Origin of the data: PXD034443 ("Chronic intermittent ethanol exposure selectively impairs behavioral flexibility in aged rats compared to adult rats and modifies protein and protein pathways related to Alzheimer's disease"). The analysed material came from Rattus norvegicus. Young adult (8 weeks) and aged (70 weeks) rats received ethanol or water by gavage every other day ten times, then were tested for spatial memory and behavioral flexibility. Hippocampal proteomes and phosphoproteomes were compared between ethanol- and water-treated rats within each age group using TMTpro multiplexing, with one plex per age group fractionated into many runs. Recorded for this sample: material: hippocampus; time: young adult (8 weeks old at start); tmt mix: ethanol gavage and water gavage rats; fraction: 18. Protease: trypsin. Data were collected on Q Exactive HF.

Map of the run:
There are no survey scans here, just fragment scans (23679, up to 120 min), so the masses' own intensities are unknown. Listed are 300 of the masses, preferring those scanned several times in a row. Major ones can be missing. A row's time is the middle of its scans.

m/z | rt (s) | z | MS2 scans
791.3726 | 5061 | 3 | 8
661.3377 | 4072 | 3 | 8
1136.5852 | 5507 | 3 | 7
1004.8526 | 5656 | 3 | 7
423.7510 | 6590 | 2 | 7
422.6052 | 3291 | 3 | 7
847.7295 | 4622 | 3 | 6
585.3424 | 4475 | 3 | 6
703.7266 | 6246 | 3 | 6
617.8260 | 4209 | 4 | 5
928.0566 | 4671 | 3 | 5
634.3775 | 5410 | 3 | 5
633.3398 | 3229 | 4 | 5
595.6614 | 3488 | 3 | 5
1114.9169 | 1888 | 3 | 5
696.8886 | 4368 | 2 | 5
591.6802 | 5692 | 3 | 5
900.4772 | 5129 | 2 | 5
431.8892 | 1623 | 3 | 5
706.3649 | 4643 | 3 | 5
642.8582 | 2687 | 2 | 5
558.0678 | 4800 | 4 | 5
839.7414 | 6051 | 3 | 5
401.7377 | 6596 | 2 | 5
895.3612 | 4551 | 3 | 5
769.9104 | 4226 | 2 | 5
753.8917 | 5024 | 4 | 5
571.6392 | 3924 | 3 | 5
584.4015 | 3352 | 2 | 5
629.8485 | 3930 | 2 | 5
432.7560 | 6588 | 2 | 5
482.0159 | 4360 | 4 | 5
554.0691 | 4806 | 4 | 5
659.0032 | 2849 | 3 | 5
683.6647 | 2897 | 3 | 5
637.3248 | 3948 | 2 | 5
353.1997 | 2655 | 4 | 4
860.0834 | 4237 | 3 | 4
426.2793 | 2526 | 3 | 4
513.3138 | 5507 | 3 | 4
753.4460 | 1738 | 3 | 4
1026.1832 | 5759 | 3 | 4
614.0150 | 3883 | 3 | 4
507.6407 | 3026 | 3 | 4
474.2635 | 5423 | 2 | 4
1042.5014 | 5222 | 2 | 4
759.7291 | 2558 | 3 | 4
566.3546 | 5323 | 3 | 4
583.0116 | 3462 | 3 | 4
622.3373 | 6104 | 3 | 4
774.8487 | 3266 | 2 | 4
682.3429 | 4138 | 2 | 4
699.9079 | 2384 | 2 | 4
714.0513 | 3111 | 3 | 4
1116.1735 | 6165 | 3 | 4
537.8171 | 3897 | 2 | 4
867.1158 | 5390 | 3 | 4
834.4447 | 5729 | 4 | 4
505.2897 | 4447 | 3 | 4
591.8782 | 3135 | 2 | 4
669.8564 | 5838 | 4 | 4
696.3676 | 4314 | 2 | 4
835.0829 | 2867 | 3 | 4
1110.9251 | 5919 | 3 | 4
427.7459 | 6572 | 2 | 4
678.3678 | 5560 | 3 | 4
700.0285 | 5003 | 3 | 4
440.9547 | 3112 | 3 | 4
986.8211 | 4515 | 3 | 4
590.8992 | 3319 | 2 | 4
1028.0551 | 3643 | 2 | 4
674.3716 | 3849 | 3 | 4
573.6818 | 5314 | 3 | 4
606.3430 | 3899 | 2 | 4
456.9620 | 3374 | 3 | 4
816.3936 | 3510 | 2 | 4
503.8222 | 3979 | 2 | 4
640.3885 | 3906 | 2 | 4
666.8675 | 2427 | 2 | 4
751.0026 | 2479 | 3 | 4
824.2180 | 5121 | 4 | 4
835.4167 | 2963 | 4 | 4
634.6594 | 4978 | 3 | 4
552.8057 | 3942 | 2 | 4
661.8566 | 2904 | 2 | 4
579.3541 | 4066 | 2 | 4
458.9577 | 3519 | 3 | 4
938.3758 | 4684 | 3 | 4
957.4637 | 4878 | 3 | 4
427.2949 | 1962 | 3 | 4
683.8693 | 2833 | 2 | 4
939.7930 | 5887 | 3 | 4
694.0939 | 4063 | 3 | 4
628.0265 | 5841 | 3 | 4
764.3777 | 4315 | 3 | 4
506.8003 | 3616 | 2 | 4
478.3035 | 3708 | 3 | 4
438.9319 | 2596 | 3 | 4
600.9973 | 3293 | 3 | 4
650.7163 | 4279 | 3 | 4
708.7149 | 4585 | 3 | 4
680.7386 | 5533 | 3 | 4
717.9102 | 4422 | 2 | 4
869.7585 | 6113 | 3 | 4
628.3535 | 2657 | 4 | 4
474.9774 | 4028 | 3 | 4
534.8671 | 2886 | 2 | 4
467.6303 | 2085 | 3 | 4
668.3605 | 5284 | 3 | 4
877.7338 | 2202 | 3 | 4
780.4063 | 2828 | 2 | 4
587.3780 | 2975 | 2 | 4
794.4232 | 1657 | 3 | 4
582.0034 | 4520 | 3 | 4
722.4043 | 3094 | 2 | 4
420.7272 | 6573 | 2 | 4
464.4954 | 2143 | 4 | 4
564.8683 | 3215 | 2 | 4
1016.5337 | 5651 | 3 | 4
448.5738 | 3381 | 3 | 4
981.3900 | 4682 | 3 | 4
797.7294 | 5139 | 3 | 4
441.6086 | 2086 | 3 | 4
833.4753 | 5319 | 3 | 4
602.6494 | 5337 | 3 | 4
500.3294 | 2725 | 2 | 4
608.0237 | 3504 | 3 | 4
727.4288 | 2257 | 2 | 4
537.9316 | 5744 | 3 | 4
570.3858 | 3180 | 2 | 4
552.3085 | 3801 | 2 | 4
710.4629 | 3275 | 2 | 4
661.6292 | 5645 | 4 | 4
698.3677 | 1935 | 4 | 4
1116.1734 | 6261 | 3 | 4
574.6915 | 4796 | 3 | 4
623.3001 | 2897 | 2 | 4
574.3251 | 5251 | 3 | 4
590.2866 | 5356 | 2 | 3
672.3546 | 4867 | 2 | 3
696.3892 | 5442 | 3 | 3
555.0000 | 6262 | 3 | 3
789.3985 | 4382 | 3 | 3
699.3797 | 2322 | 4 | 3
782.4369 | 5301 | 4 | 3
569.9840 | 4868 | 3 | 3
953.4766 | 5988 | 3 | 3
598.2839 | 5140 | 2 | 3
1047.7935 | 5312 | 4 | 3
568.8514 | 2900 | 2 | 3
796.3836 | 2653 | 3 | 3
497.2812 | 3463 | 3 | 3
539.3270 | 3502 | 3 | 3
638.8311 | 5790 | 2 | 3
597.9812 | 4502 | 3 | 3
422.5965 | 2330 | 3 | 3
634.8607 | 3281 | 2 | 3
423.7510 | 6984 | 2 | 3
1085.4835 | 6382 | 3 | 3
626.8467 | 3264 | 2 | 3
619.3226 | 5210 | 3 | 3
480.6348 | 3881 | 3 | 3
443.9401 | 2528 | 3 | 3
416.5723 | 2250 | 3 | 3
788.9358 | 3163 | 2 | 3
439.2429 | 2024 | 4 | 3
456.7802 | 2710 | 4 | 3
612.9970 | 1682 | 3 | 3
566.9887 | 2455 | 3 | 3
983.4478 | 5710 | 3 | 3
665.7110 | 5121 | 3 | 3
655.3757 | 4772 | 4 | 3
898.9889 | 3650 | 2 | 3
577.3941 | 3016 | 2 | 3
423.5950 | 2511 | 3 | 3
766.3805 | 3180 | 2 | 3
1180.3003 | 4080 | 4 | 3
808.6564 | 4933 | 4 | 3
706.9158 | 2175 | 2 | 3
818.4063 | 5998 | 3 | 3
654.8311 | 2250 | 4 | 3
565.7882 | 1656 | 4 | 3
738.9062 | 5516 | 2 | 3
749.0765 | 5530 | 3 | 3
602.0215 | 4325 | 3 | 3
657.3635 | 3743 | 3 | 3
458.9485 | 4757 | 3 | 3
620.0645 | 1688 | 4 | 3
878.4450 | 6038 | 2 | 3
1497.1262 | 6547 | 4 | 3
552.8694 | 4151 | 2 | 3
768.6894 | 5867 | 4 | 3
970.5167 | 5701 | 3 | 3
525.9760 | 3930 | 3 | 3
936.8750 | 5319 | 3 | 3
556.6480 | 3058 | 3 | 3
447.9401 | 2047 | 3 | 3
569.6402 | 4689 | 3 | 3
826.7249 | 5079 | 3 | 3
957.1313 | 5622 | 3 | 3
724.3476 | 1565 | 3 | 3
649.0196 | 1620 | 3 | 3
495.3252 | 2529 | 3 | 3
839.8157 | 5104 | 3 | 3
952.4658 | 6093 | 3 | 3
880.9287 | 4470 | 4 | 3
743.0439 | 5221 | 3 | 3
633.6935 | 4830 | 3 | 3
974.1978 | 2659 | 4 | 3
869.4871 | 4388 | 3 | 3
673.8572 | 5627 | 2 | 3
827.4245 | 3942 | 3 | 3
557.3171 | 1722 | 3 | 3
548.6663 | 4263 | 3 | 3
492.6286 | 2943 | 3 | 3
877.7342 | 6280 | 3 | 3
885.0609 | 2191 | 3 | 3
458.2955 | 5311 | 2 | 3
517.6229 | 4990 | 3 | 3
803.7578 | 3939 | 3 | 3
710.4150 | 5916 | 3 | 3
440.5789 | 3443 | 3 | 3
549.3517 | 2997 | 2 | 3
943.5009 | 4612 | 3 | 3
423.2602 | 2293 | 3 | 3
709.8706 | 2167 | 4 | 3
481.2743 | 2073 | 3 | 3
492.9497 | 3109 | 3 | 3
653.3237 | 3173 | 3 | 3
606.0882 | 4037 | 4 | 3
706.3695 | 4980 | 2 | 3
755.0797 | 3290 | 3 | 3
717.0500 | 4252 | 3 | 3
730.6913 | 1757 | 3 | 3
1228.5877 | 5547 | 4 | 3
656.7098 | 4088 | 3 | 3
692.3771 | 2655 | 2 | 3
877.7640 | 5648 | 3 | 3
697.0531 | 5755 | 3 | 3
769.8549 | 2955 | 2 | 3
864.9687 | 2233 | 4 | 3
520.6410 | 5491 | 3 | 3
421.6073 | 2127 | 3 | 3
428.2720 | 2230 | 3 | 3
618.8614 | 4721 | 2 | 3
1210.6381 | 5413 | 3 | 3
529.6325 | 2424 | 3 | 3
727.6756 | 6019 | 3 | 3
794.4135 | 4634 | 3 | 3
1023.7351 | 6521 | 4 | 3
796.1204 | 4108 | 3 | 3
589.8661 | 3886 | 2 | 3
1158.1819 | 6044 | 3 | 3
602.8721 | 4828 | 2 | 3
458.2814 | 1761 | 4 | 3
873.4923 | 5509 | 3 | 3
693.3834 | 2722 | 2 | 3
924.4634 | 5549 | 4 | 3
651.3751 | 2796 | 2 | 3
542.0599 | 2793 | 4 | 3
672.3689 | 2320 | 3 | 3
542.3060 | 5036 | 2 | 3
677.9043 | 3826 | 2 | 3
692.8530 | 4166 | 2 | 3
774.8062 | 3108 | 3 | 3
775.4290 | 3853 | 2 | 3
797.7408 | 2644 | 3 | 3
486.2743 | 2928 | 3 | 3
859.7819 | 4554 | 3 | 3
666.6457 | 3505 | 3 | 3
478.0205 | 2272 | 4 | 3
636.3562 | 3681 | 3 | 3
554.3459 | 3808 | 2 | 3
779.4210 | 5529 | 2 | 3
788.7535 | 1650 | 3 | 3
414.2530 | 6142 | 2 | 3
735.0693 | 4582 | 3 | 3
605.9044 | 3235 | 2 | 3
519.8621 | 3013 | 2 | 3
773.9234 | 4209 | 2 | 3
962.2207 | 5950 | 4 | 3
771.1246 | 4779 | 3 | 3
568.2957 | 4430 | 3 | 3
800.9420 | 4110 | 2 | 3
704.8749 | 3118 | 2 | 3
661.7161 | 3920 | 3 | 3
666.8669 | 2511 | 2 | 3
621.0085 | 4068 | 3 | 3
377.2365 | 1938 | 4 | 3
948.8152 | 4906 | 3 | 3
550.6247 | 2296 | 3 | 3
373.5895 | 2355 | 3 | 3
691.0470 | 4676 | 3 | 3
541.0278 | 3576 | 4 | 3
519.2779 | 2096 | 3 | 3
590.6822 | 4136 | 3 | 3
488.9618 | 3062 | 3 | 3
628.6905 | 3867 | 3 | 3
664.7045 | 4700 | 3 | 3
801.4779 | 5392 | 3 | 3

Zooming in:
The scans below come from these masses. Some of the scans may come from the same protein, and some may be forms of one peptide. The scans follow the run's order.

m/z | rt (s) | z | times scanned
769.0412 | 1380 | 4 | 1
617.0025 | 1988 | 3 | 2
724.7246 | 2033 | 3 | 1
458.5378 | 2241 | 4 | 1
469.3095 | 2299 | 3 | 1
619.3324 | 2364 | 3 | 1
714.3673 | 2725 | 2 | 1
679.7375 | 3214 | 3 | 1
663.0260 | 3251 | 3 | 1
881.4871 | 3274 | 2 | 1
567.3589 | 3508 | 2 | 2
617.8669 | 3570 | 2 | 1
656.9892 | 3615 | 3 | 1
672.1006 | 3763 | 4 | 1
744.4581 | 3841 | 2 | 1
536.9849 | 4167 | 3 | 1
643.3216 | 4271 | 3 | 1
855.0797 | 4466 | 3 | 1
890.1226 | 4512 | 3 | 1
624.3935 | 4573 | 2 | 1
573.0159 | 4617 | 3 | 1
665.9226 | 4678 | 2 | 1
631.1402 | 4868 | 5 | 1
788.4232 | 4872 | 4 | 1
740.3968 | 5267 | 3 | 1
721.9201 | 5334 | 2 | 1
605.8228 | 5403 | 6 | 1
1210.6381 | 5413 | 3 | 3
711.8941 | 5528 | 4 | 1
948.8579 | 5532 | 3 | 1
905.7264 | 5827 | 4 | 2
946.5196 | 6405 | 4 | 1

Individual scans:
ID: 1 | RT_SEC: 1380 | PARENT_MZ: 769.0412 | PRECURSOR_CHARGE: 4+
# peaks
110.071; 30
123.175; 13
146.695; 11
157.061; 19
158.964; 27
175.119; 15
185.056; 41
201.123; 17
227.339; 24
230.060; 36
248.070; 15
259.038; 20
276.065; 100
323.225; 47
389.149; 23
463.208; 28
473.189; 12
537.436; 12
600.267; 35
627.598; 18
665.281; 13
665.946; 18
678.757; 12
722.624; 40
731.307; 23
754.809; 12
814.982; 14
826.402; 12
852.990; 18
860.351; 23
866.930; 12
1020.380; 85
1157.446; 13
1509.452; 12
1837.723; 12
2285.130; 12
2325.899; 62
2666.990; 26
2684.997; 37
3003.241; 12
Ion assignments: y1 +R = 175.12, y3 +QC(cam) = 463.21, y4 +H = 600.27, y5 +M = 731.31, y6 +E = 860.35, y7 +C(cam) = 1020.38, y8 +H = 1157.45, int. DLED = 473.19, imm H = 110.07
Proposed peptide: (tmtpro)-C(cam)DLEDDC(cam)GDNSDESHC(cam)EMHQC(cam)R (high)

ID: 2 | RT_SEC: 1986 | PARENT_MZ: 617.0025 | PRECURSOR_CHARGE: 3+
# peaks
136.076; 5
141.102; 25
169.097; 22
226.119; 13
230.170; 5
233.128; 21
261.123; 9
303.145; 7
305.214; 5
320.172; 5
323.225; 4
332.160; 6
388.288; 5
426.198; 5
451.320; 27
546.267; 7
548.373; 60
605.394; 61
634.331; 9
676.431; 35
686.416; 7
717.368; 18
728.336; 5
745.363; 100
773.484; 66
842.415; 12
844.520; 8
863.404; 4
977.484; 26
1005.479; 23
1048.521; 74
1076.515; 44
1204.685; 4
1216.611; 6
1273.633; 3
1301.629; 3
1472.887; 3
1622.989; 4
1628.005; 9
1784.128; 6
Ion assignments: y1 +K(tmtpro) = 451.32, y2 +P = 548.37, y3 +Q = 676.43, b7 = 1301.63, a7 = 1273.63, tag ion = 305.21
Proposed peptide: (tmtpro)-FEFEC(cam)RQPK(tmtpro) (low)

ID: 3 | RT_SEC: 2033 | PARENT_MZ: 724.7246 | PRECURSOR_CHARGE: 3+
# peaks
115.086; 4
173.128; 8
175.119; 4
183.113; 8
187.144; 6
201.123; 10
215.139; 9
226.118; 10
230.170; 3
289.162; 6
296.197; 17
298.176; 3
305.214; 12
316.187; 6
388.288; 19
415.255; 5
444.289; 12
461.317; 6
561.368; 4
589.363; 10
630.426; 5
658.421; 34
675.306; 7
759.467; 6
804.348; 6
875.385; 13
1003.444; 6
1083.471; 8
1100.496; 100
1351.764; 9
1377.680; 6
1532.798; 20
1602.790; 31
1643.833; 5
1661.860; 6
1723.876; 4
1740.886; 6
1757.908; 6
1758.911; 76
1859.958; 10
Ion assignments: y1 +R = 175.12, y2 +N = 289.16, y5 +QEE = 675.31, y6 +E = 804.35, y7 +A = 875.39, y8 +Q = 1003.44, y9 +P = 1100.50, y10 +K(tmtpro) = 1532.80, y12 +PQ = 1757.91, b2 +VT = 201.12, b4 +LT = 415.26, y9-NH3 = 1083.47, y11-NH3 = 1643.83, y12-NH3 = 1740.89, b2-H2O = 183.11, b3-H2O = 296.20, a2 = 173.13, int. TL-CO = 187.14, int. TL = 215.14, int. PQ = 226.12, int. TLT-H2O = 298.18, int. TLT = 316.19, int. QK(tmtpro) = 561.37, int. PQK(tmtpro) = 658.42, int. TPQK(tmtpro) = 759.47, tag ion = 305.21
Proposed peptide: VTLTPQK(tmtpro)PQAEQEENR (very high)

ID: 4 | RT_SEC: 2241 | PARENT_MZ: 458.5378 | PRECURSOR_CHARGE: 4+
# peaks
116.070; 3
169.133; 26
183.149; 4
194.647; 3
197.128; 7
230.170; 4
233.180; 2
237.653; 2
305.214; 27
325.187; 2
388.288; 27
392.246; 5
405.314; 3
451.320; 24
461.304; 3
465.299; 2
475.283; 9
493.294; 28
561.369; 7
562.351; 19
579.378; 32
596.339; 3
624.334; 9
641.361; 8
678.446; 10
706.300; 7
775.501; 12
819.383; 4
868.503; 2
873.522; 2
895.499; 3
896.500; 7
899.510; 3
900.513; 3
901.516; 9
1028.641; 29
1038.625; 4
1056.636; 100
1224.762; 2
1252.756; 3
Ion assignments: y1 +K(tmtpro) = 451.32, y2 +Q = 579.38, y3 +V = 678.45, y4 +P = 775.50, b1 +(tmtpro)-S = 392.25, b2 +T = 493.29, b3 +M = 624.33, b4 +K(tmtpro) = 1056.64, b6 +PV = 1252.76, y2-H2O = 561.37, y2-NH3 = 562.35, b2-H2O = 475.28, b4-H2O = 1038.63, a2 = 465.30, a3 = 596.34, a4 = 1028.64, a6 = 1224.76, int. PV-CO = 169.13, int. PV = 197.13, int. PVQ = 325.19, tag ion = 305.21
Proposed peptide: (tmtpro)-STMK(tmtpro)PVQK(tmtpro) (very high)

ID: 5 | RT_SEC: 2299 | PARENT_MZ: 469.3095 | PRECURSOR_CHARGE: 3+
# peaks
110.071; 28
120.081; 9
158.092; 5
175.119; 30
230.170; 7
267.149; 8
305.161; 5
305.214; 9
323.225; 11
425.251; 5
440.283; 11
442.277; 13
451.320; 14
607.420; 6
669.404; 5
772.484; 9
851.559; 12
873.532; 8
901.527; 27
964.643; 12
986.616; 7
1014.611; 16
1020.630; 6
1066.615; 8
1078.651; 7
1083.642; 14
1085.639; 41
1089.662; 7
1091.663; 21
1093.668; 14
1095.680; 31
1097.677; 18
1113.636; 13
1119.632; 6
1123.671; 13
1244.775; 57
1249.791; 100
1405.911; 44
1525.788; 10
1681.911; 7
Ion assignments: y1 +R = 175.12, y4 +PLG = 442.28, y6 +NI = 669.40, b2 +(tmtpro)-K(tmtpro)N = 851.56, b3 +I = 964.64, y1-NH3 = 158.09, y4-NH3 = 425.25, precursor = 1405.91, tag ion = 305.21
Proposed peptide: (tmtpro)-K(tmtpro)NIPLGR (moderate)

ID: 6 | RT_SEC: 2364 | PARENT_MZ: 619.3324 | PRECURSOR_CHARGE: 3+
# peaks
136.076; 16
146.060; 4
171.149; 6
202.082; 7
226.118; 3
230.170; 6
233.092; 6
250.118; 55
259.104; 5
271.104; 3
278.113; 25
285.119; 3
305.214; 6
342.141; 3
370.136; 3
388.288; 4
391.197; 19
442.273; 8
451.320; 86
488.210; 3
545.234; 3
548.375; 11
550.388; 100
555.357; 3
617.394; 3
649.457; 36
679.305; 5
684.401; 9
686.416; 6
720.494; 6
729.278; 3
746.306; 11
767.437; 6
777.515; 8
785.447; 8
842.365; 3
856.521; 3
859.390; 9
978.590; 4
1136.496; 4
Ion assignments: y1 +K(tmtpro) = 451.32, y2 +V = 550.39, y3 +V = 649.46, y4 +A = 720.49, y5 +G = 777.52, y7 +SN = 978.59, b2 +NY = 278.11, b3 +I = 391.20, b6 +SNS = 679.31, b11 = 1136.50, a2 = 250.12, int. SN = 202.08, int. SNG = 259.10, imm Y = 136.08, tag ion = 305.21
Proposed peptide: NYISNSAQSNGAVVK(tmtpro) (very high)

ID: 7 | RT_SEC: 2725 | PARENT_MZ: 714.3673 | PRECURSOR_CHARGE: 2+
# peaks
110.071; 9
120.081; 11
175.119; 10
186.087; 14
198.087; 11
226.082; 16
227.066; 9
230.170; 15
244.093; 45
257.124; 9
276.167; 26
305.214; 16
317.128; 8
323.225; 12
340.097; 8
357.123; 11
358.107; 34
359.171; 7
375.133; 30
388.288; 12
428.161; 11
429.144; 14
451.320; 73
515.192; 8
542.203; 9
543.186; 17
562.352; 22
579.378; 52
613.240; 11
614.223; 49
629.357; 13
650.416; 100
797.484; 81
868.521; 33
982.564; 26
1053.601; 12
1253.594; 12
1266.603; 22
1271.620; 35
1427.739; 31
Ion assignments: y1 +K(tmtpro) = 451.32, y2 +Q = 579.38, y3 +A = 650.42, y4 +F = 797.48, y5 +A = 868.52, y6 +N = 982.56, y7 +A = 1053.60, b2 +QD = 244.09, b3 +M = 375.13, y2-NH3 = 562.35, b2-H2O = 226.08, b2-NH3 = 227.07, b3-H2O = 357.12, b3-NH3 = 358.11, b4-H2O = 428.16, b4-NH3 = 429.14, b5-H2O = 542.20, b5-NH3 = 543.19, b6-H2O = 613.24, b6-NH3 = 614.22, int. AN = 186.09, int. ANA = 257.12, int. MAN = 317.13, imm F = 120.08, tag ion = 305.21
Proposed peptide: QDMANAFAQK(tmtpro) (very high)

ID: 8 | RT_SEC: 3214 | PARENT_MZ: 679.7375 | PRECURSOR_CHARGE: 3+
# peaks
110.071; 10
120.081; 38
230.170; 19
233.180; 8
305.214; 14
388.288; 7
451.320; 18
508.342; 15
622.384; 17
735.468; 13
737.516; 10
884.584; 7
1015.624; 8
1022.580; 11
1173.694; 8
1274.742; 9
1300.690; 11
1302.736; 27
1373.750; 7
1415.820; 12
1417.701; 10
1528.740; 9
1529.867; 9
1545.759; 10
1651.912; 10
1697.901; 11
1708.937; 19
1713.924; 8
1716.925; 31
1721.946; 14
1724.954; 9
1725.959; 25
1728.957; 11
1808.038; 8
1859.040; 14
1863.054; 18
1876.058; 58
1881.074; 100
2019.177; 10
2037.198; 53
Ion assignments: y1 +K(tmtpro) = 451.32, y2 +G = 508.34, y3 +N = 622.38, y4 +L = 735.47, y7 +GTE = 1022.58, y9 +FM = 1300.69, b1 +(tmtpro)-K(tmtpro) = 737.52, b2 +F = 884.58, b3 +M = 1015.62, b5 +GT = 1173.69, b6 +E = 1302.74, b7 +L = 1415.82, b8 +N = 1529.87, a6 = 1274.74, precursor = 2037.20, imm F = 120.08, tag ion = 305.21
Proposed peptide: (tmtpro)-K(tmtpro)FMGTELNGK(tmtpro) (very high)

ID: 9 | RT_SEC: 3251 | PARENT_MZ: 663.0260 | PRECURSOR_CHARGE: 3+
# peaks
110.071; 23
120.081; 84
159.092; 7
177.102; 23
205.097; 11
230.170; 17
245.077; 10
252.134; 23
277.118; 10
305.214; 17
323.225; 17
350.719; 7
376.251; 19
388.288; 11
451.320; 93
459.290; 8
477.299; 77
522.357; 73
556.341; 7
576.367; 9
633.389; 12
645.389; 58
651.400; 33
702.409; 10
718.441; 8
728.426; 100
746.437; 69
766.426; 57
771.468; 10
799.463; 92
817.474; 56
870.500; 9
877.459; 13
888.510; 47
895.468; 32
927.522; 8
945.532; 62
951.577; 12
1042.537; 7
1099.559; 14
Ion assignments: y1 +K(tmtpro) = 451.32, y2 +A = 522.36, y3 +E = 651.40, y4 +D = 766.43, y5 +E = 895.47, y6 +F = 1042.54, y7 +G = 1099.56, b1 +(tmtpro)-A = 376.25, b2 +T = 477.30, b4 +PA = 645.39, b5 +T = 746.44, b6 +A = 817.47, b7 +A = 888.51, b8 +G = 945.53, y3-H2O = 633.39, y5-H2O = 877.46, b2-H2O = 459.29, b3-H2O = 556.34, b5-H2O = 728.43, b6-H2O = 799.46, b7-H2O = 870.50, b8-H2O = 927.52, a5 = 718.44, int. GF-CO = 177.10, int. GF = 205.10, int. ED = 245.08, int. FE = 277.12, imm F = 120.08, tag ion = 305.21
Proposed peptide: (tmtpro)-ATPATAAGFEDEAK(tmtpro) (very high)

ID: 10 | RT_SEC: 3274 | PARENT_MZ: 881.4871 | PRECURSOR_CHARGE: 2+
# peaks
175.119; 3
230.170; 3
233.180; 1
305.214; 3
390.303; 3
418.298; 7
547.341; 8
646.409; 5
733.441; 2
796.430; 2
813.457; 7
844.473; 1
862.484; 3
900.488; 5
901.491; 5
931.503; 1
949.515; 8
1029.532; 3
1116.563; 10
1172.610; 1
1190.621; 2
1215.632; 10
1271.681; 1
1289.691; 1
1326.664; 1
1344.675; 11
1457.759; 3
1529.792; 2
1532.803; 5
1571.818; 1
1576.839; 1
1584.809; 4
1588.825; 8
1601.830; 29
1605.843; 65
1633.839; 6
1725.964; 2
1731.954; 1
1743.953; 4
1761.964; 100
Ion assignments: y1 +R = 175.12, y8 = 813.46, y9 +S = 900.49, y10 +E = 1029.53, y11 +S = 1116.56, y12 +V = 1215.63, y13 +E = 1344.68, b1 +(tmtpro)-L = 418.30, b2 +E = 547.34, b3 +V = 646.41, b4 +S = 733.44, b5 +E = 862.48, b6 +S = 949.52, b9 +PGS = 1190.62, b10 +V = 1289.69, y8-NH3 = 796.43, y13-H2O = 1326.66, b5-H2O = 844.47, b6-H2O = 931.50, b9-H2O = 1172.61, b10-H2O = 1271.68, a1 = 390.30, precursor = 1761.96, tag ion = 305.21, y9 iso1 = 901.49
Proposed peptide: (tmtpro)-LEVSESPGSVQVAR (very high)

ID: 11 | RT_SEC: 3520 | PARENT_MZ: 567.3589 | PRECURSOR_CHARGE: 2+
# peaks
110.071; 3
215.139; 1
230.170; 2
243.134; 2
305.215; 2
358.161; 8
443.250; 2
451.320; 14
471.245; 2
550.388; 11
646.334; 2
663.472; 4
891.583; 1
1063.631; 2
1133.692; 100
Ion assignments: y1 +K(tmtpro) = 451.32, y2 +V = 550.39, y3 +I = 663.47, y5 +DL = 891.58, b2 +LE = 243.13, b3 +D = 358.16, b4 +L = 471.25, a2 = 215.14, a4 = 443.25, tag ion = 305.22
Proposed peptide: LEDLIVK(tmtpro) (very high)

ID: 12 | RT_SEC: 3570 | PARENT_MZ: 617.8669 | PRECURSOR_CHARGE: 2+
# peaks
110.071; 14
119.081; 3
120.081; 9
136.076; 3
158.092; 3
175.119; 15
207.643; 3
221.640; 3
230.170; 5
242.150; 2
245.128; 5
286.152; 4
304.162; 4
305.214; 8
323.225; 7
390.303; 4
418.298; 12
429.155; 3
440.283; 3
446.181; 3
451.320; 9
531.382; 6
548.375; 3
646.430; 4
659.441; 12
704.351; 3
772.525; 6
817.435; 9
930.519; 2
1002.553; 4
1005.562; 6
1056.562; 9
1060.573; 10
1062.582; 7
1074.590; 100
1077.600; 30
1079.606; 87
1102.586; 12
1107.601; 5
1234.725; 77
Ion assignments: y1 +R = 175.12, y5 = 704.35, y6 +L = 817.44, b1 +(tmtpro)-L = 418.30, b2 +L = 531.38, b3 +Q = 659.44, b4 +L = 772.53, y1-NH3 = 158.09, y2-NH3 = 286.15, y3-NH3 = 446.18, a1 = 390.30, precursor = 1234.73, tag ion = 305.21
Proposed peptide: (tmtpro)-LLQLC(cam)QR (high); (tmtpro)-LLQIC(cam)QR (very low)
The I/L forms fit the peaks equally well.

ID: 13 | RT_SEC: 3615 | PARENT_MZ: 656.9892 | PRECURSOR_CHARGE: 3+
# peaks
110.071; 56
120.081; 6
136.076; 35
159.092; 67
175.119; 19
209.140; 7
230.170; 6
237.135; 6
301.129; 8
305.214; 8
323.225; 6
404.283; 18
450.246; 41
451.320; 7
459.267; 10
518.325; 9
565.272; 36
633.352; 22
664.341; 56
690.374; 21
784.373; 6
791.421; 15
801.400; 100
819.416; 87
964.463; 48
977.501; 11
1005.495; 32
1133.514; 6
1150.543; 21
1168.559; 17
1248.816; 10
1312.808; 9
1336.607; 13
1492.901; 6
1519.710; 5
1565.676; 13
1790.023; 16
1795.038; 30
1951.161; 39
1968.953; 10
Ion assignments: y1 +R = 175.12, y3 +FQ = 450.25, y4 +D = 565.27, y5 +V = 664.34, y6 +H = 801.40, y7 +Y = 964.46, y8 +W = 1150.54, y10 +GE = 1336.61, y12 +ND = 1565.68, b1 +(tmtpro)-V = 404.28, b2 +N = 518.33, b3 +D = 633.35, b4 +G = 690.37, b5 +E = 819.42, b6 +W = 1005.50, b7 +Y = 1168.56, b10 +HVD = 1519.71, y6-NH3 = 784.37, y8-NH3 = 1133.51, a5 = 791.42, a6 = 977.50, precursor = 1968.95, int. HV-CO = 209.14, int. HV = 237.14, int. YH = 301.13, imm H = 110.07, imm F = 120.08, imm Y = 136.08, imm W = 159.09, tag ion = 305.21
Proposed peptide: (tmtpro)-VNDGEWYHVDFQR (very high)

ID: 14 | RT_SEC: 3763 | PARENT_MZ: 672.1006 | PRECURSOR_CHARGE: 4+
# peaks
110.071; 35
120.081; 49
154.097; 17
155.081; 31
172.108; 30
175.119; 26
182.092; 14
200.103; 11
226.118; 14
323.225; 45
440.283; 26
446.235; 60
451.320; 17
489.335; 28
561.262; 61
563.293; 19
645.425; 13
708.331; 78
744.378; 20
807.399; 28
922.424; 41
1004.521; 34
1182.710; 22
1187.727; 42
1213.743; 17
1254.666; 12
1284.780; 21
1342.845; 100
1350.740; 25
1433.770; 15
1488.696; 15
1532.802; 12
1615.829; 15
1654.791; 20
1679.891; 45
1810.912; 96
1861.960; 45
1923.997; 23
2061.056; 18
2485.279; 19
Ion assignments: y1 +R = 175.12, y4 +AAE = 446.24, y5 +D = 561.26, y6 +F = 708.33, y7 +V = 807.40, y8 +D = 922.42, y14-H2O = 1488.70, b12-NH3 = 1532.80, b15-NH3 = 1861.96, int. PQTVH = 563.29, imm H = 110.07, imm F = 120.08
Proposed peptide: (tmtpro)-QAPQTVHLPSGETLDVFDAAER (high)

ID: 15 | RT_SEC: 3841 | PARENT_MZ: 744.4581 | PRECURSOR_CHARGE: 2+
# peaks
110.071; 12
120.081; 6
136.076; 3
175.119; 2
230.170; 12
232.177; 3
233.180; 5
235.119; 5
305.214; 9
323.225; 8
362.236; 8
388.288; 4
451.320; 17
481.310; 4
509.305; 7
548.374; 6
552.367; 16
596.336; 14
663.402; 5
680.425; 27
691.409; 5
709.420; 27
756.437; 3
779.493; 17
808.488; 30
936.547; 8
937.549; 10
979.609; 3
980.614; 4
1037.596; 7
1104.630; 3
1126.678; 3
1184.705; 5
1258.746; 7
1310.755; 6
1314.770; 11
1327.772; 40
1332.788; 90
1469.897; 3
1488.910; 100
Ion assignments: y1 +K(tmtpro) = 451.32, y2 +T = 552.37, y3 +Q = 680.43, y4 +V = 779.49, y6 +SL = 979.61, y7 +F = 1126.68, b1 +(tmtpro)-G = 362.24, b2 +F = 509.31, b3 +S = 596.34, b4 +L = 709.42, b5 +V = 808.49, b6 +Q = 936.55, b7 +T = 1037.60, y3-NH3 = 663.40, b4-H2O = 691.41, a2 = 481.31, imm F = 120.08, tag ion = 305.21
Proposed peptide: (tmtpro)-GFSLVQTK(tmtpro) (very high)

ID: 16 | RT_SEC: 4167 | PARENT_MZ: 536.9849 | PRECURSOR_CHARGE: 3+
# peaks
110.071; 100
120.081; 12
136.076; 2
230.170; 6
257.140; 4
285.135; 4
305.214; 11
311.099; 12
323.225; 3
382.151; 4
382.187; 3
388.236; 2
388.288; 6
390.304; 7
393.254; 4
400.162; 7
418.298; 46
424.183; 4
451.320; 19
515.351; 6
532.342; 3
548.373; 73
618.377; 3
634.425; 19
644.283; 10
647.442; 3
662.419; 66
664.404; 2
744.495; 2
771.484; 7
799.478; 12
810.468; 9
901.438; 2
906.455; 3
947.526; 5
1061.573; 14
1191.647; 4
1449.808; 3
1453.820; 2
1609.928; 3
Ion assignments: y1 +K(tmtpro) = 451.32, y2 +P = 548.37, y4 +FD = 810.47, y5 +H = 947.53, y7 +PF = 1191.65, b1 +(tmtpro)-L = 418.30, b2 +P = 515.35, b3 +F = 662.42, b4 +H = 799.48, b6 +FD = 1061.57, a1 = 390.30, a3 = 634.43, a4 = 771.48, int. FH-CO = 257.14, int. FH = 285.14, int. PFH = 382.19, int. HFD = 400.16, int. PFHFD = 644.28, imm H = 110.07, imm F = 120.08, tag ion = 305.21
Proposed peptide: (tmtpro)-LPFHFDPK(tmtpro) (very high)

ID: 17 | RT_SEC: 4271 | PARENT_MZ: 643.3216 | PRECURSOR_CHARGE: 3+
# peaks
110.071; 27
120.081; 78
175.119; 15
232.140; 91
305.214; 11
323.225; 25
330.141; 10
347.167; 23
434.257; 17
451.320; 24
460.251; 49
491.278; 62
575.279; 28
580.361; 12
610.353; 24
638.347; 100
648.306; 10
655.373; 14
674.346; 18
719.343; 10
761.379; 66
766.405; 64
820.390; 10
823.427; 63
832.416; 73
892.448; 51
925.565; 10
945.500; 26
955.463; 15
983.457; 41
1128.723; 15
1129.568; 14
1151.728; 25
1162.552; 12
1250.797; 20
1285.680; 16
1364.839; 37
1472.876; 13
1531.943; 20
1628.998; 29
Ion assignments: y1 +R = 175.12, y2 +G = 232.14, y3 +N(deam) = 347.17, y4 +L = 460.25, y5 +D = 575.28, y6 +V = 674.35, y7 +S = 761.38, y8 +A = 832.42, y9 +L = 945.50, y11 +GC(cam) = 1162.55, y13^2 +FQ = 719.34, b1 +(tmtpro)-E = 434.26, b2 +G = 491.28, b3 +F = 638.35, b4 +Q = 766.41, b5 +G = 823.43, b6 +C(cam) = 983.46, y3-NH3 = 330.14, a3 = 610.35, a6 = 955.46, imm F = 120.08, tag ion = 305.21
Proposed peptide: (tmtpro)-EGFQGC(cam)LASVDLN(deam)GR (very high)

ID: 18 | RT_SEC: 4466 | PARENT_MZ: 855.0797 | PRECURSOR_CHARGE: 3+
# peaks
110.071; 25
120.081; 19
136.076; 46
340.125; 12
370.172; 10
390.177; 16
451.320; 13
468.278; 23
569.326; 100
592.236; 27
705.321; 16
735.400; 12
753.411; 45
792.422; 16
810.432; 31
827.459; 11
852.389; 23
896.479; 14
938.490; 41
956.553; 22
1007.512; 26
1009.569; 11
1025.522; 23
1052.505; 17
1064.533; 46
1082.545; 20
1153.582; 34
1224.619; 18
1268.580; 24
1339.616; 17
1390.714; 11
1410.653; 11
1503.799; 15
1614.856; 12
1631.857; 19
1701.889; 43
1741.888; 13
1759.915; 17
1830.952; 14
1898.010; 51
Ion assignments: y3 +HAY = 390.18, y5 +SN(deam) = 592.24, y6 +I = 705.32, y7 +F = 852.39, y9 +SL = 1052.51, y11 +SE = 1268.58, y12 +A = 1339.62, y13 +A = 1410.65, b1 +(tmtpro)-Y = 468.28, b2 +T = 569.33, b4 +PS = 753.41, b5 +G = 810.43, b6 +Q = 938.49, b7 +S = 1025.52, b8 +G = 1082.55, b9 +A = 1153.58, b10 +A = 1224.62, b4-H2O = 735.40, b5-H2O = 792.42, b7-H2O = 1007.51, b8-H2O = 1064.53, int. SN(deam)H = 340.13, int. PSGQ = 370.17, imm H = 110.07, imm F = 120.08, imm Y = 136.08
Proposed peptide: (tmtpro)-YTPSGQSGAAASESLFISN(deam)HAY (very high)

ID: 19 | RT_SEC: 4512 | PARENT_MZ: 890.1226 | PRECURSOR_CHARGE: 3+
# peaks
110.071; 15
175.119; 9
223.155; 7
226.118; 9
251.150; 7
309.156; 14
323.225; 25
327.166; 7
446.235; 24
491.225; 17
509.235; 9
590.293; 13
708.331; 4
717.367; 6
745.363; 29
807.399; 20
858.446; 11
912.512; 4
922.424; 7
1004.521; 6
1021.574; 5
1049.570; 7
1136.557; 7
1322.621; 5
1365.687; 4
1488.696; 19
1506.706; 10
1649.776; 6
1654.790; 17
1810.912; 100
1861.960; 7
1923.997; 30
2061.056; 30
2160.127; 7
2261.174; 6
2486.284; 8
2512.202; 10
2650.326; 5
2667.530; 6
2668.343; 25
Ion assignments: y1 +R = 175.12, y4 +AAE = 446.24, y6 +FD = 708.33, y7 +V = 807.40, y8 +D = 922.42, y10 +TL = 1136.56, y12 +GE = 1322.62, y14 +PS = 1506.71, b6 = 912.51, b7 +H = 1049.57, b15 = 1861.96, y14-H2O = 1488.70, a7 = 1021.57, precursor = 2668.34, imm H = 110.07
Proposed peptide: (tmtpro)-QAPQ(-nh3)TVHLPSGETLDVFDAAER (very low); (tmtpro)-Q(-nh3)APQTVHLPSGETLDVFDAAER (very low)
Positional isomers that this scan does not fully resolve.

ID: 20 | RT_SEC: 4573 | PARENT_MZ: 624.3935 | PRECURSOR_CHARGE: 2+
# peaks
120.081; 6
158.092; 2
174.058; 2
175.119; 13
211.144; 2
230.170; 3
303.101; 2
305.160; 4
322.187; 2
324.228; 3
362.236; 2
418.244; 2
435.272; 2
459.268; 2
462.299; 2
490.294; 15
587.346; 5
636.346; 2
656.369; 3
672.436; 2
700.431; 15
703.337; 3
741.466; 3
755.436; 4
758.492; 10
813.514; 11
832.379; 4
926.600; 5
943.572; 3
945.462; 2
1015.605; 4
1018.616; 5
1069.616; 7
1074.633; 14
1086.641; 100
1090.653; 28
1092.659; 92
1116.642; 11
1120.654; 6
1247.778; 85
Ion assignments: y1 +R = 175.12, y2 +F = 322.19, y3 +L = 435.27, y6 +PLL = 758.49, b1 +(tmtpro)-G = 362.24, b2 +Q = 490.29, b3 +P = 587.35, b4 +L = 700.43, b5 +L = 813.51, b6 +L = 926.60, y1-NH3 = 158.09, y2-NH3 = 305.16, y3-NH3 = 418.24, y6-NH3 = 741.47, a2 = 462.30, a4 = 672.44, precursor = 1247.78, imm F = 120.08
Proposed peptide: (tmtpro)-GQPLLLFR (very high)

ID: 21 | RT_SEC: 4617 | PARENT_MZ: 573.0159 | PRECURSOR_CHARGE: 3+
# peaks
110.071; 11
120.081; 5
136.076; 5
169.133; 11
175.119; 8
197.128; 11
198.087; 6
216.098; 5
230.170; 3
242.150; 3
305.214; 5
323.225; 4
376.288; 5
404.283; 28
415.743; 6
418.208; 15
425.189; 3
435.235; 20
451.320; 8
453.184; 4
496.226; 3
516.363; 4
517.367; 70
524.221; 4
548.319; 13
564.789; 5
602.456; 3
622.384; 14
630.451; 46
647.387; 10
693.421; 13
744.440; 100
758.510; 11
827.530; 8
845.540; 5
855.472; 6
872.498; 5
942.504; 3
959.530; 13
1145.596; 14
Ion assignments: y1 +R = 175.12, y3 +PY = 435.24, y4 +I = 548.32, y5 +V = 647.39, y6 +P = 744.44, y7 +Q = 872.50, y8 +S = 959.53, b1 +(tmtpro)-V = 404.28, b2 +L = 517.37, b3 +L = 630.45, b4 +Q = 758.51, b5 +S = 845.54, y3-NH3 = 418.21, y7-NH3 = 855.47, y8-NH3 = 942.50, b5-H2O = 827.53, a1 = 376.29, a3 = 602.46, int. PV-CO = 169.13, int. PV = 197.13, int. QS-H2O = 198.09, int. QS = 216.10, int. LQ = 242.15, imm Y = 136.08, tag ion = 305.21
Proposed peptide: (tmtpro)-VLLQSQPVIPYR (very high)

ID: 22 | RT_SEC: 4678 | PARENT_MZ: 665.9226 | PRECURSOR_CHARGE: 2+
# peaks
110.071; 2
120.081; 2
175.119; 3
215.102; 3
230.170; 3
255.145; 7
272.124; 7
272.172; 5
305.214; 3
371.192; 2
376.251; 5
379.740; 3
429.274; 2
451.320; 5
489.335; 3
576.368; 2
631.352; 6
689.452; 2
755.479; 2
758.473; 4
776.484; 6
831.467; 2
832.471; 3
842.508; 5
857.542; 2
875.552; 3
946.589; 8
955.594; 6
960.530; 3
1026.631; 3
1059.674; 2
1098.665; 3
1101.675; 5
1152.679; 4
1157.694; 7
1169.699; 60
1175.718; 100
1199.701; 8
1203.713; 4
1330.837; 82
Ion assignments: y1 +R = 175.12, y2 +P = 272.17, y7 = 755.48, y8 +S = 842.51, y9 +L = 955.59, b1 +(tmtpro)-A = 376.25, b2 +L = 489.34, b3 +S = 576.37, b4 +L = 689.45, b5 +S = 776.48, b6 +V = 875.55, b7 +A = 946.59, b8 +L = 1059.67, y2-NH3 = 255.15, b5-H2O = 758.47, b6-H2O = 857.54, precursor = 1330.84, tag ion = 305.21
Proposed peptide: (tmtpro)-ALSLSVALPR (very high)

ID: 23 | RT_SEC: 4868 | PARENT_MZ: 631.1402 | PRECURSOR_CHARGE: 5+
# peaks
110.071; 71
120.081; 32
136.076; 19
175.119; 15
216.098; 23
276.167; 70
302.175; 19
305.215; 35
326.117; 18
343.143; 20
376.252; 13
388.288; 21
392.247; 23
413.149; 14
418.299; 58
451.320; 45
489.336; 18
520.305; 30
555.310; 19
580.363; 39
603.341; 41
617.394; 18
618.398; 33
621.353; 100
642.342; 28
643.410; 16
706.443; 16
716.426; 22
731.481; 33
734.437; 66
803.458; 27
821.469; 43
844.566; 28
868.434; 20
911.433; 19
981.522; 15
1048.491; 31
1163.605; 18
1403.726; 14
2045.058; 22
Ion assignments: y1 +K(tmtpro) = 451.32, y2 +E = 580.36, b1 +(tmtpro)-S = 392.25, b2 +Y = 555.31, b3 +S = 642.34, b5 +PE = 868.43, b6 +L = 981.52, imm H = 110.07, imm Y = 136.08, tag ion = 305.22
Proposed peptide: (tmtpro)-SYSPELIVHPVLDSSDAVEEVEK(tmtpro) via the M+1 peak (high)

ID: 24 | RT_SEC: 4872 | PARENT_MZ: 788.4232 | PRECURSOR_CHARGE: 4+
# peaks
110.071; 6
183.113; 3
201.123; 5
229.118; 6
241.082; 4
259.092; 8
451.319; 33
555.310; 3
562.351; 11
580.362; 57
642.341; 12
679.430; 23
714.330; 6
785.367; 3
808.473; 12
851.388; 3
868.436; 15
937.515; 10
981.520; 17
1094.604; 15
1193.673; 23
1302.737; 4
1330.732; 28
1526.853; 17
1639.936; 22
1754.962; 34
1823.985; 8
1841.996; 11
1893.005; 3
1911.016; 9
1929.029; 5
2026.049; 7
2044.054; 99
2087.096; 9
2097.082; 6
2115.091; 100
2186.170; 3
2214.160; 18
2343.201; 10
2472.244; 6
Ion assignments: y1 +K(tmtpro) = 451.32, y2 +E = 580.36, y3 +V = 679.43, y4 +E = 808.47, y5 +E = 937.52, b2 +(tmtpro)-SY = 555.31, b3 +S = 642.34, b5 +PE = 868.44, b6 +L = 981.52, b7 +I = 1094.60, b8 +V = 1193.67, b9 +H = 1330.73, b11 +PV = 1526.85, b12 +L = 1639.94, b13 +D = 1754.96, b14 +S = 1842.00, b15 +S = 1929.03, b16 +D = 2044.05, b17 +A = 2115.09, b18 +V = 2214.16, b19 +E = 2343.20, b20 +E = 2472.24, y2-H2O = 562.35, b14-H2O = 1823.99, b15-H2O = 1911.02, b16-H2O = 2026.05, b17-H2O = 2097.08, a9 = 1302.74, a17 = 2087.10, a18 = 2186.17, int. LD-CO = 201.12, int. LD = 229.12, int. EE-H2O = 241.08, int. EE = 259.09, imm H = 110.07
Proposed peptide: (tmtpro)-SYSPELIVHPVLDSSDAVEEVEK(tmtpro) (very high)

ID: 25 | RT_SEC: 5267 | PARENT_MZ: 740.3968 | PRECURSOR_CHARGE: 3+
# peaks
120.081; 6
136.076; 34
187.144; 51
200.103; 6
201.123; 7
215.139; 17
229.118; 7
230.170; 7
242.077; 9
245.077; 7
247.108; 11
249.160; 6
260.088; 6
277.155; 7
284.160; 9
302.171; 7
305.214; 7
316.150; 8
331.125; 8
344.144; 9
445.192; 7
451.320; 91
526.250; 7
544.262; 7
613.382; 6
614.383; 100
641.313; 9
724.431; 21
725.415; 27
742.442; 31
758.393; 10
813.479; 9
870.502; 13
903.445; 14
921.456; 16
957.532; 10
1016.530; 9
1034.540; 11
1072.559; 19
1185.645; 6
Ion assignments: y1 +K(tmtpro) = 451.32, y2 +Y = 614.38, y3 +Q = 742.44, y4 +A = 813.48, y5 +G = 870.50, y6 +S = 957.53, y7 +D = 1072.56, y8 +I = 1185.65, b2 +TL = 215.14, b3 +S = 302.17, b7 = 758.39, b8 +Y = 921.46, b9 +L = 1034.54, y3-H2O = 724.43, y3-NH3 = 725.42, b3-H2O = 284.16, b6-H2O = 641.31, b8-H2O = 903.45, b9-H2O = 1016.53, a2 = 187.14, int. AQ = 200.10, int. LS = 201.12, int. LD = 229.12, int. DSG-H2O = 242.08, int. DE = 245.08, int. YL-CO = 249.16, int. DSG = 260.09, int. YL = 277.16, int. SLD = 316.15, int. DSGA = 331.13, int. DEV = 344.14, int. SLDE = 445.19, imm Y = 136.08, tag ion = 305.21
Proposed peptide: TLSLDEVYLIDSGAQYK(tmtpro) (very high)

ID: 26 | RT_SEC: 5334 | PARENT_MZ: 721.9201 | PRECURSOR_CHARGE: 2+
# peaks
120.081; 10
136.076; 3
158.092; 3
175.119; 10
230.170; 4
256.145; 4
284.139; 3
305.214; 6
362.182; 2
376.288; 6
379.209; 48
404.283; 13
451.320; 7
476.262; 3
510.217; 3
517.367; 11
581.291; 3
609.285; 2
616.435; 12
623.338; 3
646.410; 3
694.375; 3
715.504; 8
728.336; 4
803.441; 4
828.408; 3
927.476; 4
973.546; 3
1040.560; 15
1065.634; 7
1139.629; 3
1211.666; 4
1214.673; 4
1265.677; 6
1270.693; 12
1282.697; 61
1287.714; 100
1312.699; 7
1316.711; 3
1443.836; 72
Ion assignments: y1 +R = 175.12, y3 +GF = 379.21, y6 +SFD = 728.34, b1 +(tmtpro)-V = 404.28, b2 +L = 517.37, b3 +V = 616.44, b4 +V = 715.50, y1-NH3 = 158.09, y3-NH3 = 362.18, a1 = 376.29, imm F = 120.08, tag ion = 305.21
Proposed peptide: (tmtpro)-VLVVSFDGFR (very high)

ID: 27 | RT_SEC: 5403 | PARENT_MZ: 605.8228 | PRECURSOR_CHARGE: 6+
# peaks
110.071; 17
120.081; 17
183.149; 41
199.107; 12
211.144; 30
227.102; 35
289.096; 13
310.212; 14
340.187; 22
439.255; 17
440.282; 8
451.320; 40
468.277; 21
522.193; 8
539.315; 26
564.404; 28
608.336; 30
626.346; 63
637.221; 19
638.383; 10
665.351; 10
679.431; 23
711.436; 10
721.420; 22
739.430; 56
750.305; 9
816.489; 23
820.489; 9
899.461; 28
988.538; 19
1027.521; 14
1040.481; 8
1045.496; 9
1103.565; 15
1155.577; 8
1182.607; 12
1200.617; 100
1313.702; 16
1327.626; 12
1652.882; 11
Ion assignments: y1 +K(tmtpro) = 451.32, y2 +L = 564.40, y3 +D = 679.43, y4 +H = 816.49, y6 +GD = 988.54, y7 +D = 1103.57, y8 +P = 1200.62, y9 +L = 1313.70, y12 +PEI = 1652.88, b1 +(tmtpro)-Y = 468.28, b2 +A = 539.32, b3 +S = 626.35, b4 +I = 739.43, b5 +C(cam) = 899.46, b6 +Q = 1027.52, b7 +Q = 1155.58, b9 +N(deam)G = 1327.63, y8-H2O = 1182.61, b3-H2O = 608.34, b4-H2O = 721.42, a1 = 440.28, a4 = 711.44, int. PI-CO = 183.15, int. EP-CO = 199.11, int. PI = 211.14, int. EP = 227.10, int. C(cam)Q = 289.10, int. IVP = 310.21, int. PEI = 340.19, int. PIVE = 439.26, int. PDGDH = 522.19, int. PDGDHD = 637.22, int. PIVEPE = 665.35, imm H = 110.07
Proposed peptide: (tmtpro)-YASIC(cam)QQN(deam)GIVPIVEPEILPDGDHDLK(tmtpro) (high)

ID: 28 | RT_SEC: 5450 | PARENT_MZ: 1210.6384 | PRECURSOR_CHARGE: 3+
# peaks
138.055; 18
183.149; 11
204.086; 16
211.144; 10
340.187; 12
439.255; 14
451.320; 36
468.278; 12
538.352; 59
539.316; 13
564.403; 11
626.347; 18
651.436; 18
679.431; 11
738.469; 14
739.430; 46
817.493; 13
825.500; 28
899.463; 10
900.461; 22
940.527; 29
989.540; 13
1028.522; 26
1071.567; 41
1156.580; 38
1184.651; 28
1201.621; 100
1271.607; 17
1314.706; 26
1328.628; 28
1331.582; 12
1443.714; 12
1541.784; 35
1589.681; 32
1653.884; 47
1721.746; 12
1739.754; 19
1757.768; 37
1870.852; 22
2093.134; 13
Ion assignments: no ion series assigned
Proposed peptide: unknown

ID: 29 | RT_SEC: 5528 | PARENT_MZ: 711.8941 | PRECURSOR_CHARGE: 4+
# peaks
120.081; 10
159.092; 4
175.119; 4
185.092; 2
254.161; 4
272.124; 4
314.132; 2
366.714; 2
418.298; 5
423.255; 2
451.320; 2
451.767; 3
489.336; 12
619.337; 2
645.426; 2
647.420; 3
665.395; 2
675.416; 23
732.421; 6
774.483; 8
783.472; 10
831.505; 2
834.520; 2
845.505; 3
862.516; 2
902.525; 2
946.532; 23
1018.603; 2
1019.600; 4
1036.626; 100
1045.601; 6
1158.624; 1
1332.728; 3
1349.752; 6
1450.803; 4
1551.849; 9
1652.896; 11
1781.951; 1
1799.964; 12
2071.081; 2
Ion assignments: y1 +R = 175.12, y7 = 783.47, y9 +PR = 1036.63, y12 +PTD = 1349.75, y13 +T = 1450.80, y14 +T = 1551.85, y15 +T = 1652.90, y16 +F = 1799.96, y19 +GDV = 2071.08, b1 +(tmtpro)-L = 418.30, b2 +A = 489.34, b3 +W = 675.42, b4 +V = 774.48, b5 +G = 831.51, b6 +D = 946.53, b7 +V = 1045.60, y9-NH3 = 1019.60, y12-NH3 = 1332.73, y16-H2O = 1781.95, a3 = 647.42, int. SP = 185.09, int. PR = 254.16, int. VGD = 272.12, int. PTD = 314.13, imm F = 120.08, imm W = 159.09
Proposed peptide: (tmtpro)-LAWVGDVFTTTPTDPRPLTSPLR (very high)

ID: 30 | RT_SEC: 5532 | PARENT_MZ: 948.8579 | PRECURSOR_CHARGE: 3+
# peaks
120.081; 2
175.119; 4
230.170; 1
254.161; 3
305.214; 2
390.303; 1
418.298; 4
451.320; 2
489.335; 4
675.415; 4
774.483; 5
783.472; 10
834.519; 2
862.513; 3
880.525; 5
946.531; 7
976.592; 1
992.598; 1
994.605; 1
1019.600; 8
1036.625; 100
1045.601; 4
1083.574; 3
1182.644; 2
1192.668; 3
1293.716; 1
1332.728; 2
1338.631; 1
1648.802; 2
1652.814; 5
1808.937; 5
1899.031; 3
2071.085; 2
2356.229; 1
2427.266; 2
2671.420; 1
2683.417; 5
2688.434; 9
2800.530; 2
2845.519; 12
The same neutral mass as scan 29, at another charge and at about the same time. Shared peaks include that scan's b3, b4, b6, b7, y1, y7, y9 and y19.
Ion assignments: y1 +R = 175.12, y7 = 783.47, y9 +PR = 1036.63, y17 = 1899.03, y19 +GD = 2071.09, y21 +WV = 2356.23, y22 +A = 2427.27, b1 +(tmtpro)-L = 418.30, b2 +A = 489.34, b3 +W = 675.42, b4 +V = 774.48, b6 +GD = 946.53, b7 +V = 1045.60, b8 +F = 1192.67, b9 +T = 1293.72, b14 = 1808.94, y9-NH3 = 1019.60, y12-NH3 = 1332.73, a1 = 390.30, int. PR = 254.16, imm F = 120.08, tag ion = 305.21
Proposed peptide: (tmtpro)-LAWVGDVFTTTPTDPRPLTSPLR (very high)

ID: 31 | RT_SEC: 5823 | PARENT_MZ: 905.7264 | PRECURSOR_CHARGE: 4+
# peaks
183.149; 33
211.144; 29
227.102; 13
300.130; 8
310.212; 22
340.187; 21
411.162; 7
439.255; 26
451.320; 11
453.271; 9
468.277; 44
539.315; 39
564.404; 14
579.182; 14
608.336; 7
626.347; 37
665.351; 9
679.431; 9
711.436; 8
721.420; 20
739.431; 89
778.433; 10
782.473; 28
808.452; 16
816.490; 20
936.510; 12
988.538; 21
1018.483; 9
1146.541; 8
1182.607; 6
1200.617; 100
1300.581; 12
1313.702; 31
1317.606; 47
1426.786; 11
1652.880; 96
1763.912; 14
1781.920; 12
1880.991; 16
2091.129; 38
Compared with scan 27, this peptide measures about 10.02 Da lighter. The peaks in common include that scan's y1, y2, y3, y4, y6, y8, y9 and y12. Shifted by that mass: scan 27's b9 to 1317.61.
Ion assignments: y1 +K(tmtpro) = 451.32, y2 +L = 564.40, y3 +D = 679.43, y4 +H = 816.49, y6 +GD = 988.54, y8 +PD = 1200.62, y9 +L = 1313.70, y10 +I = 1426.79, y12 +PE = 1652.88, y13 +E = 1781.92, y14 +V = 1880.99, y16 +PI = 2091.13, b1 +(tmtpro)-Y = 468.28, b2 +A = 539.32, b3 +S = 626.35, b4 +I = 739.43, b6 +C(triox)Q = 1018.48, b7 +Q = 1146.54, b9 +NG = 1317.61, y8-H2O = 1182.61, y13-H2O = 1763.91, b3-H2O = 608.34, b4-H2O = 721.42, b9-NH3 = 1300.58, a4 = 711.44, int. PI-CO = 183.15, int. PI = 211.14, int. EP = 227.10, int. QNG = 300.13, int. IVP = 310.21, int. PEI = 340.19, int. PIVE = 439.26, int. PEIL = 453.27, int. PIVEPE = 665.35
Proposed peptide: (tmtpro)-YASIC(triox)QQNGIVPIVEPEILPDGDHDLK(tmtpro) (high)

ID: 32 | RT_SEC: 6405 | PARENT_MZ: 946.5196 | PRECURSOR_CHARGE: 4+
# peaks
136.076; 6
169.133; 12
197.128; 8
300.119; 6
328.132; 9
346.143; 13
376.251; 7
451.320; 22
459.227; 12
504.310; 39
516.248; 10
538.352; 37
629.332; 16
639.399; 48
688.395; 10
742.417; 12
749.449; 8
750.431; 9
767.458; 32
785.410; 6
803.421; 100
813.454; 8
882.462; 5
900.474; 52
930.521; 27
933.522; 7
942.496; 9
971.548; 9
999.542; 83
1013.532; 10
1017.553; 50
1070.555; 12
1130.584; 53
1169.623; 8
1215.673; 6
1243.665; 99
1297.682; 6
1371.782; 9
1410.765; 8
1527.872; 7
Ion assignments: y1 +K(tmtpro) = 451.32, y2 +S = 538.35, y3 +T = 639.40, y4 +Q = 767.46, y5 +Y = 930.52, y6 +S = 1017.55, y9 +QLL = 1371.78, y11 +GV = 1527.87, b1 +(tmtpro)-A = 376.25, b2 +Q = 504.31, b4 +PS = 688.40, b5 +D = 803.42, b6 +P = 900.47, b7 +V = 999.54, b8 +M = 1130.58, b9 +L = 1243.67, y4-H2O = 749.45, y4-NH3 = 750.43, b5-H2O = 785.41, b6-H2O = 882.46, a7 = 971.55, a9 = 1215.67, int. PV-CO = 169.13, int. PV = 197.13, int. PSD = 300.12, int. PTM(ox)-H2O = 328.13, int. PTM(ox) = 346.14, int. LPTM(ox) = 459.23, int. PTM(ox)IG = 516.25, int. PTM(ox)IGL = 629.33, imm Y = 136.08
Proposed peptide: (tmtpro)-AQPSDPVMLPTM(ox)IGLLAEAGVQLLSYQTSK(tmtpro) (very high)

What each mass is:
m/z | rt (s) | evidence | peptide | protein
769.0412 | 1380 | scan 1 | (tmtpro)-C(cam)DLEDDC(cam)GDNSDESHC(cam)EMHQC(cam)R | Sorl1
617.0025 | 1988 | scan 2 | (tmtpro)-FEFEC(cam)RQPK(tmtpro) (only a guess) | Sorl1, if the peptide is right
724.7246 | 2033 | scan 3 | VTLTPQK(tmtpro)PQAEQEENR | Anapc1
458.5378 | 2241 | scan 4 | (tmtpro)-STMK(tmtpro)PVQK(tmtpro) | Hspa5
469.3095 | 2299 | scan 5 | (tmtpro)-K(tmtpro)NIPLGR (uncertain) | Cbr4, if the peptide is right
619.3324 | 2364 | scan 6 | NYISNSAQSNGAVVK(tmtpro) | Nrxn1 (or a close relative)
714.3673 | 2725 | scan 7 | QDMANAFAQK(tmtpro) | Elmo2
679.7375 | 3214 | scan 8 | (tmtpro)-K(tmtpro)FMGTELNGK(tmtpro) | Phgdh
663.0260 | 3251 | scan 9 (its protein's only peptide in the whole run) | (tmtpro)-ATPATAAGFEDEAK(tmtpro) | Srebf2 (rests on one peptide)
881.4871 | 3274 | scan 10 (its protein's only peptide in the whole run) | (tmtpro)-LEVSESPGSVQVAR | Igsf11 (rests on one peptide)
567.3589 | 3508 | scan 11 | LEDLIVK(tmtpro) | Acat1
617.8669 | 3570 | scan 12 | (tmtpro)-LLQLC(cam)QR | Anapc1
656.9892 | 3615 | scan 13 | (tmtpro)-VNDGEWYHVDFQR | Nrxn1
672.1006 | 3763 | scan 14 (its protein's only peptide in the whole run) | (tmtpro)-QAPQTVHLPSGETLDVFDAAER | Aco1 (rests on one peptide)
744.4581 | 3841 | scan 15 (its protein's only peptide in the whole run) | (tmtpro)-GFSLVQTK(tmtpro) | Rp2 (rests on one peptide)
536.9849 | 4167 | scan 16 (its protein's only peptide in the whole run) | (tmtpro)-LPFHFDPK(tmtpro) | Myo5b (rests on one peptide)
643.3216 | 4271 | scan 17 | (tmtpro)-EGFQGC(cam)LASVDLN(deam)GR | Nrxn1
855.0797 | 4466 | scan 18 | (tmtpro)-YTPSGQSGAAASESLFISN(deam)HAY | Aldoa
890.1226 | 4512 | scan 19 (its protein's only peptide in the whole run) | (tmtpro)-QAPQ(-nh3)TVHLPSGETLDVFDAAER (only a guess) | Aco1, if the peptide is right (rests on one peptide)
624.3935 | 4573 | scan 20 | (tmtpro)-GQPLLLFR | Phgdh
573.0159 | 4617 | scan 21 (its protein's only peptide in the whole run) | (tmtpro)-VLLQSQPVIPYR | Abhd1 (rests on one peptide)
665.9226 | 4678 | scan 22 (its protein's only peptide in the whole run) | (tmtpro)-ALSLSVALPR | Mms19 (rests on one peptide)
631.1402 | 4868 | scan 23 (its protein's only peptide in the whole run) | (tmtpro)-SYSPELIVHPVLDSSDAVEEVEK(tmtpro) via the M+1 peak | Naxd (rests on one peptide)
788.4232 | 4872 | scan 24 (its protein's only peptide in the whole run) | (tmtpro)-SYSPELIVHPVLDSSDAVEEVEK(tmtpro) | Naxd (rests on one peptide)
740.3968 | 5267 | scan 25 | TLSLDEVYLIDSGAQYK(tmtpro) | Xpnpep1
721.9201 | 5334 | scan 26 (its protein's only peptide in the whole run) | (tmtpro)-VLVVSFDGFR | Enpp5 (rests on one peptide)
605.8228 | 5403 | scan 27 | (tmtpro)-YASIC(cam)QQN(deam)GIVPIVEPEILPDGDHDLK(tmtpro) | Aldoa (or a close relative)
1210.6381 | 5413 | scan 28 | unassigned | -
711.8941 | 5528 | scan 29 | (tmtpro)-LAWVGDVFTTTPTDPRPLTSPLR | Prrc2a
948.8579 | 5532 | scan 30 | (tmtpro)-LAWVGDVFTTTPTDPRPLTSPLR | Prrc2a
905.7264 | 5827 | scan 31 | (tmtpro)-YASIC(triox)QQNGIVPIVEPEILPDGDHDLK(tmtpro) | Aldoa (or a close relative)
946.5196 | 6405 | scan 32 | (tmtpro)-AQPSDPVMLPTM(ox)IGLLAEAGVQLLSYQTSK(tmtpro) | Phgdh

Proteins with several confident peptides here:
- Scans 3 and 12: 2 peptides of Anaphase-promoting complex subunit 1 (Anapc1, A6HQ36). These scans cover residues 899-914 and 1070-1076 of its 1944 residues.
- Scans 6, 13 and 17: 3 peptides of Neurexin-1 (Nrxn1, Q63372). These scans cover residues 593-605, 1070-1084 and 1493-1507 of its 1530 residues. 1 of the peptides could also come from a close relative.
- Scans 8, 20 and 32: 3 peptides of D-3-phosphoglycerate dehydrogenase (Phgdh, O08651). These scans cover residues 137-146 and 462-499 of its 533 residues.
- Scans 18, 27 and 31: 2 peptides of Fructose-bisphosphate aldolase A (Aldoa, P05065). These scans cover residues 174-200 and 343-364 of its 364 residues. 1 of the peptides could also come from a close relative.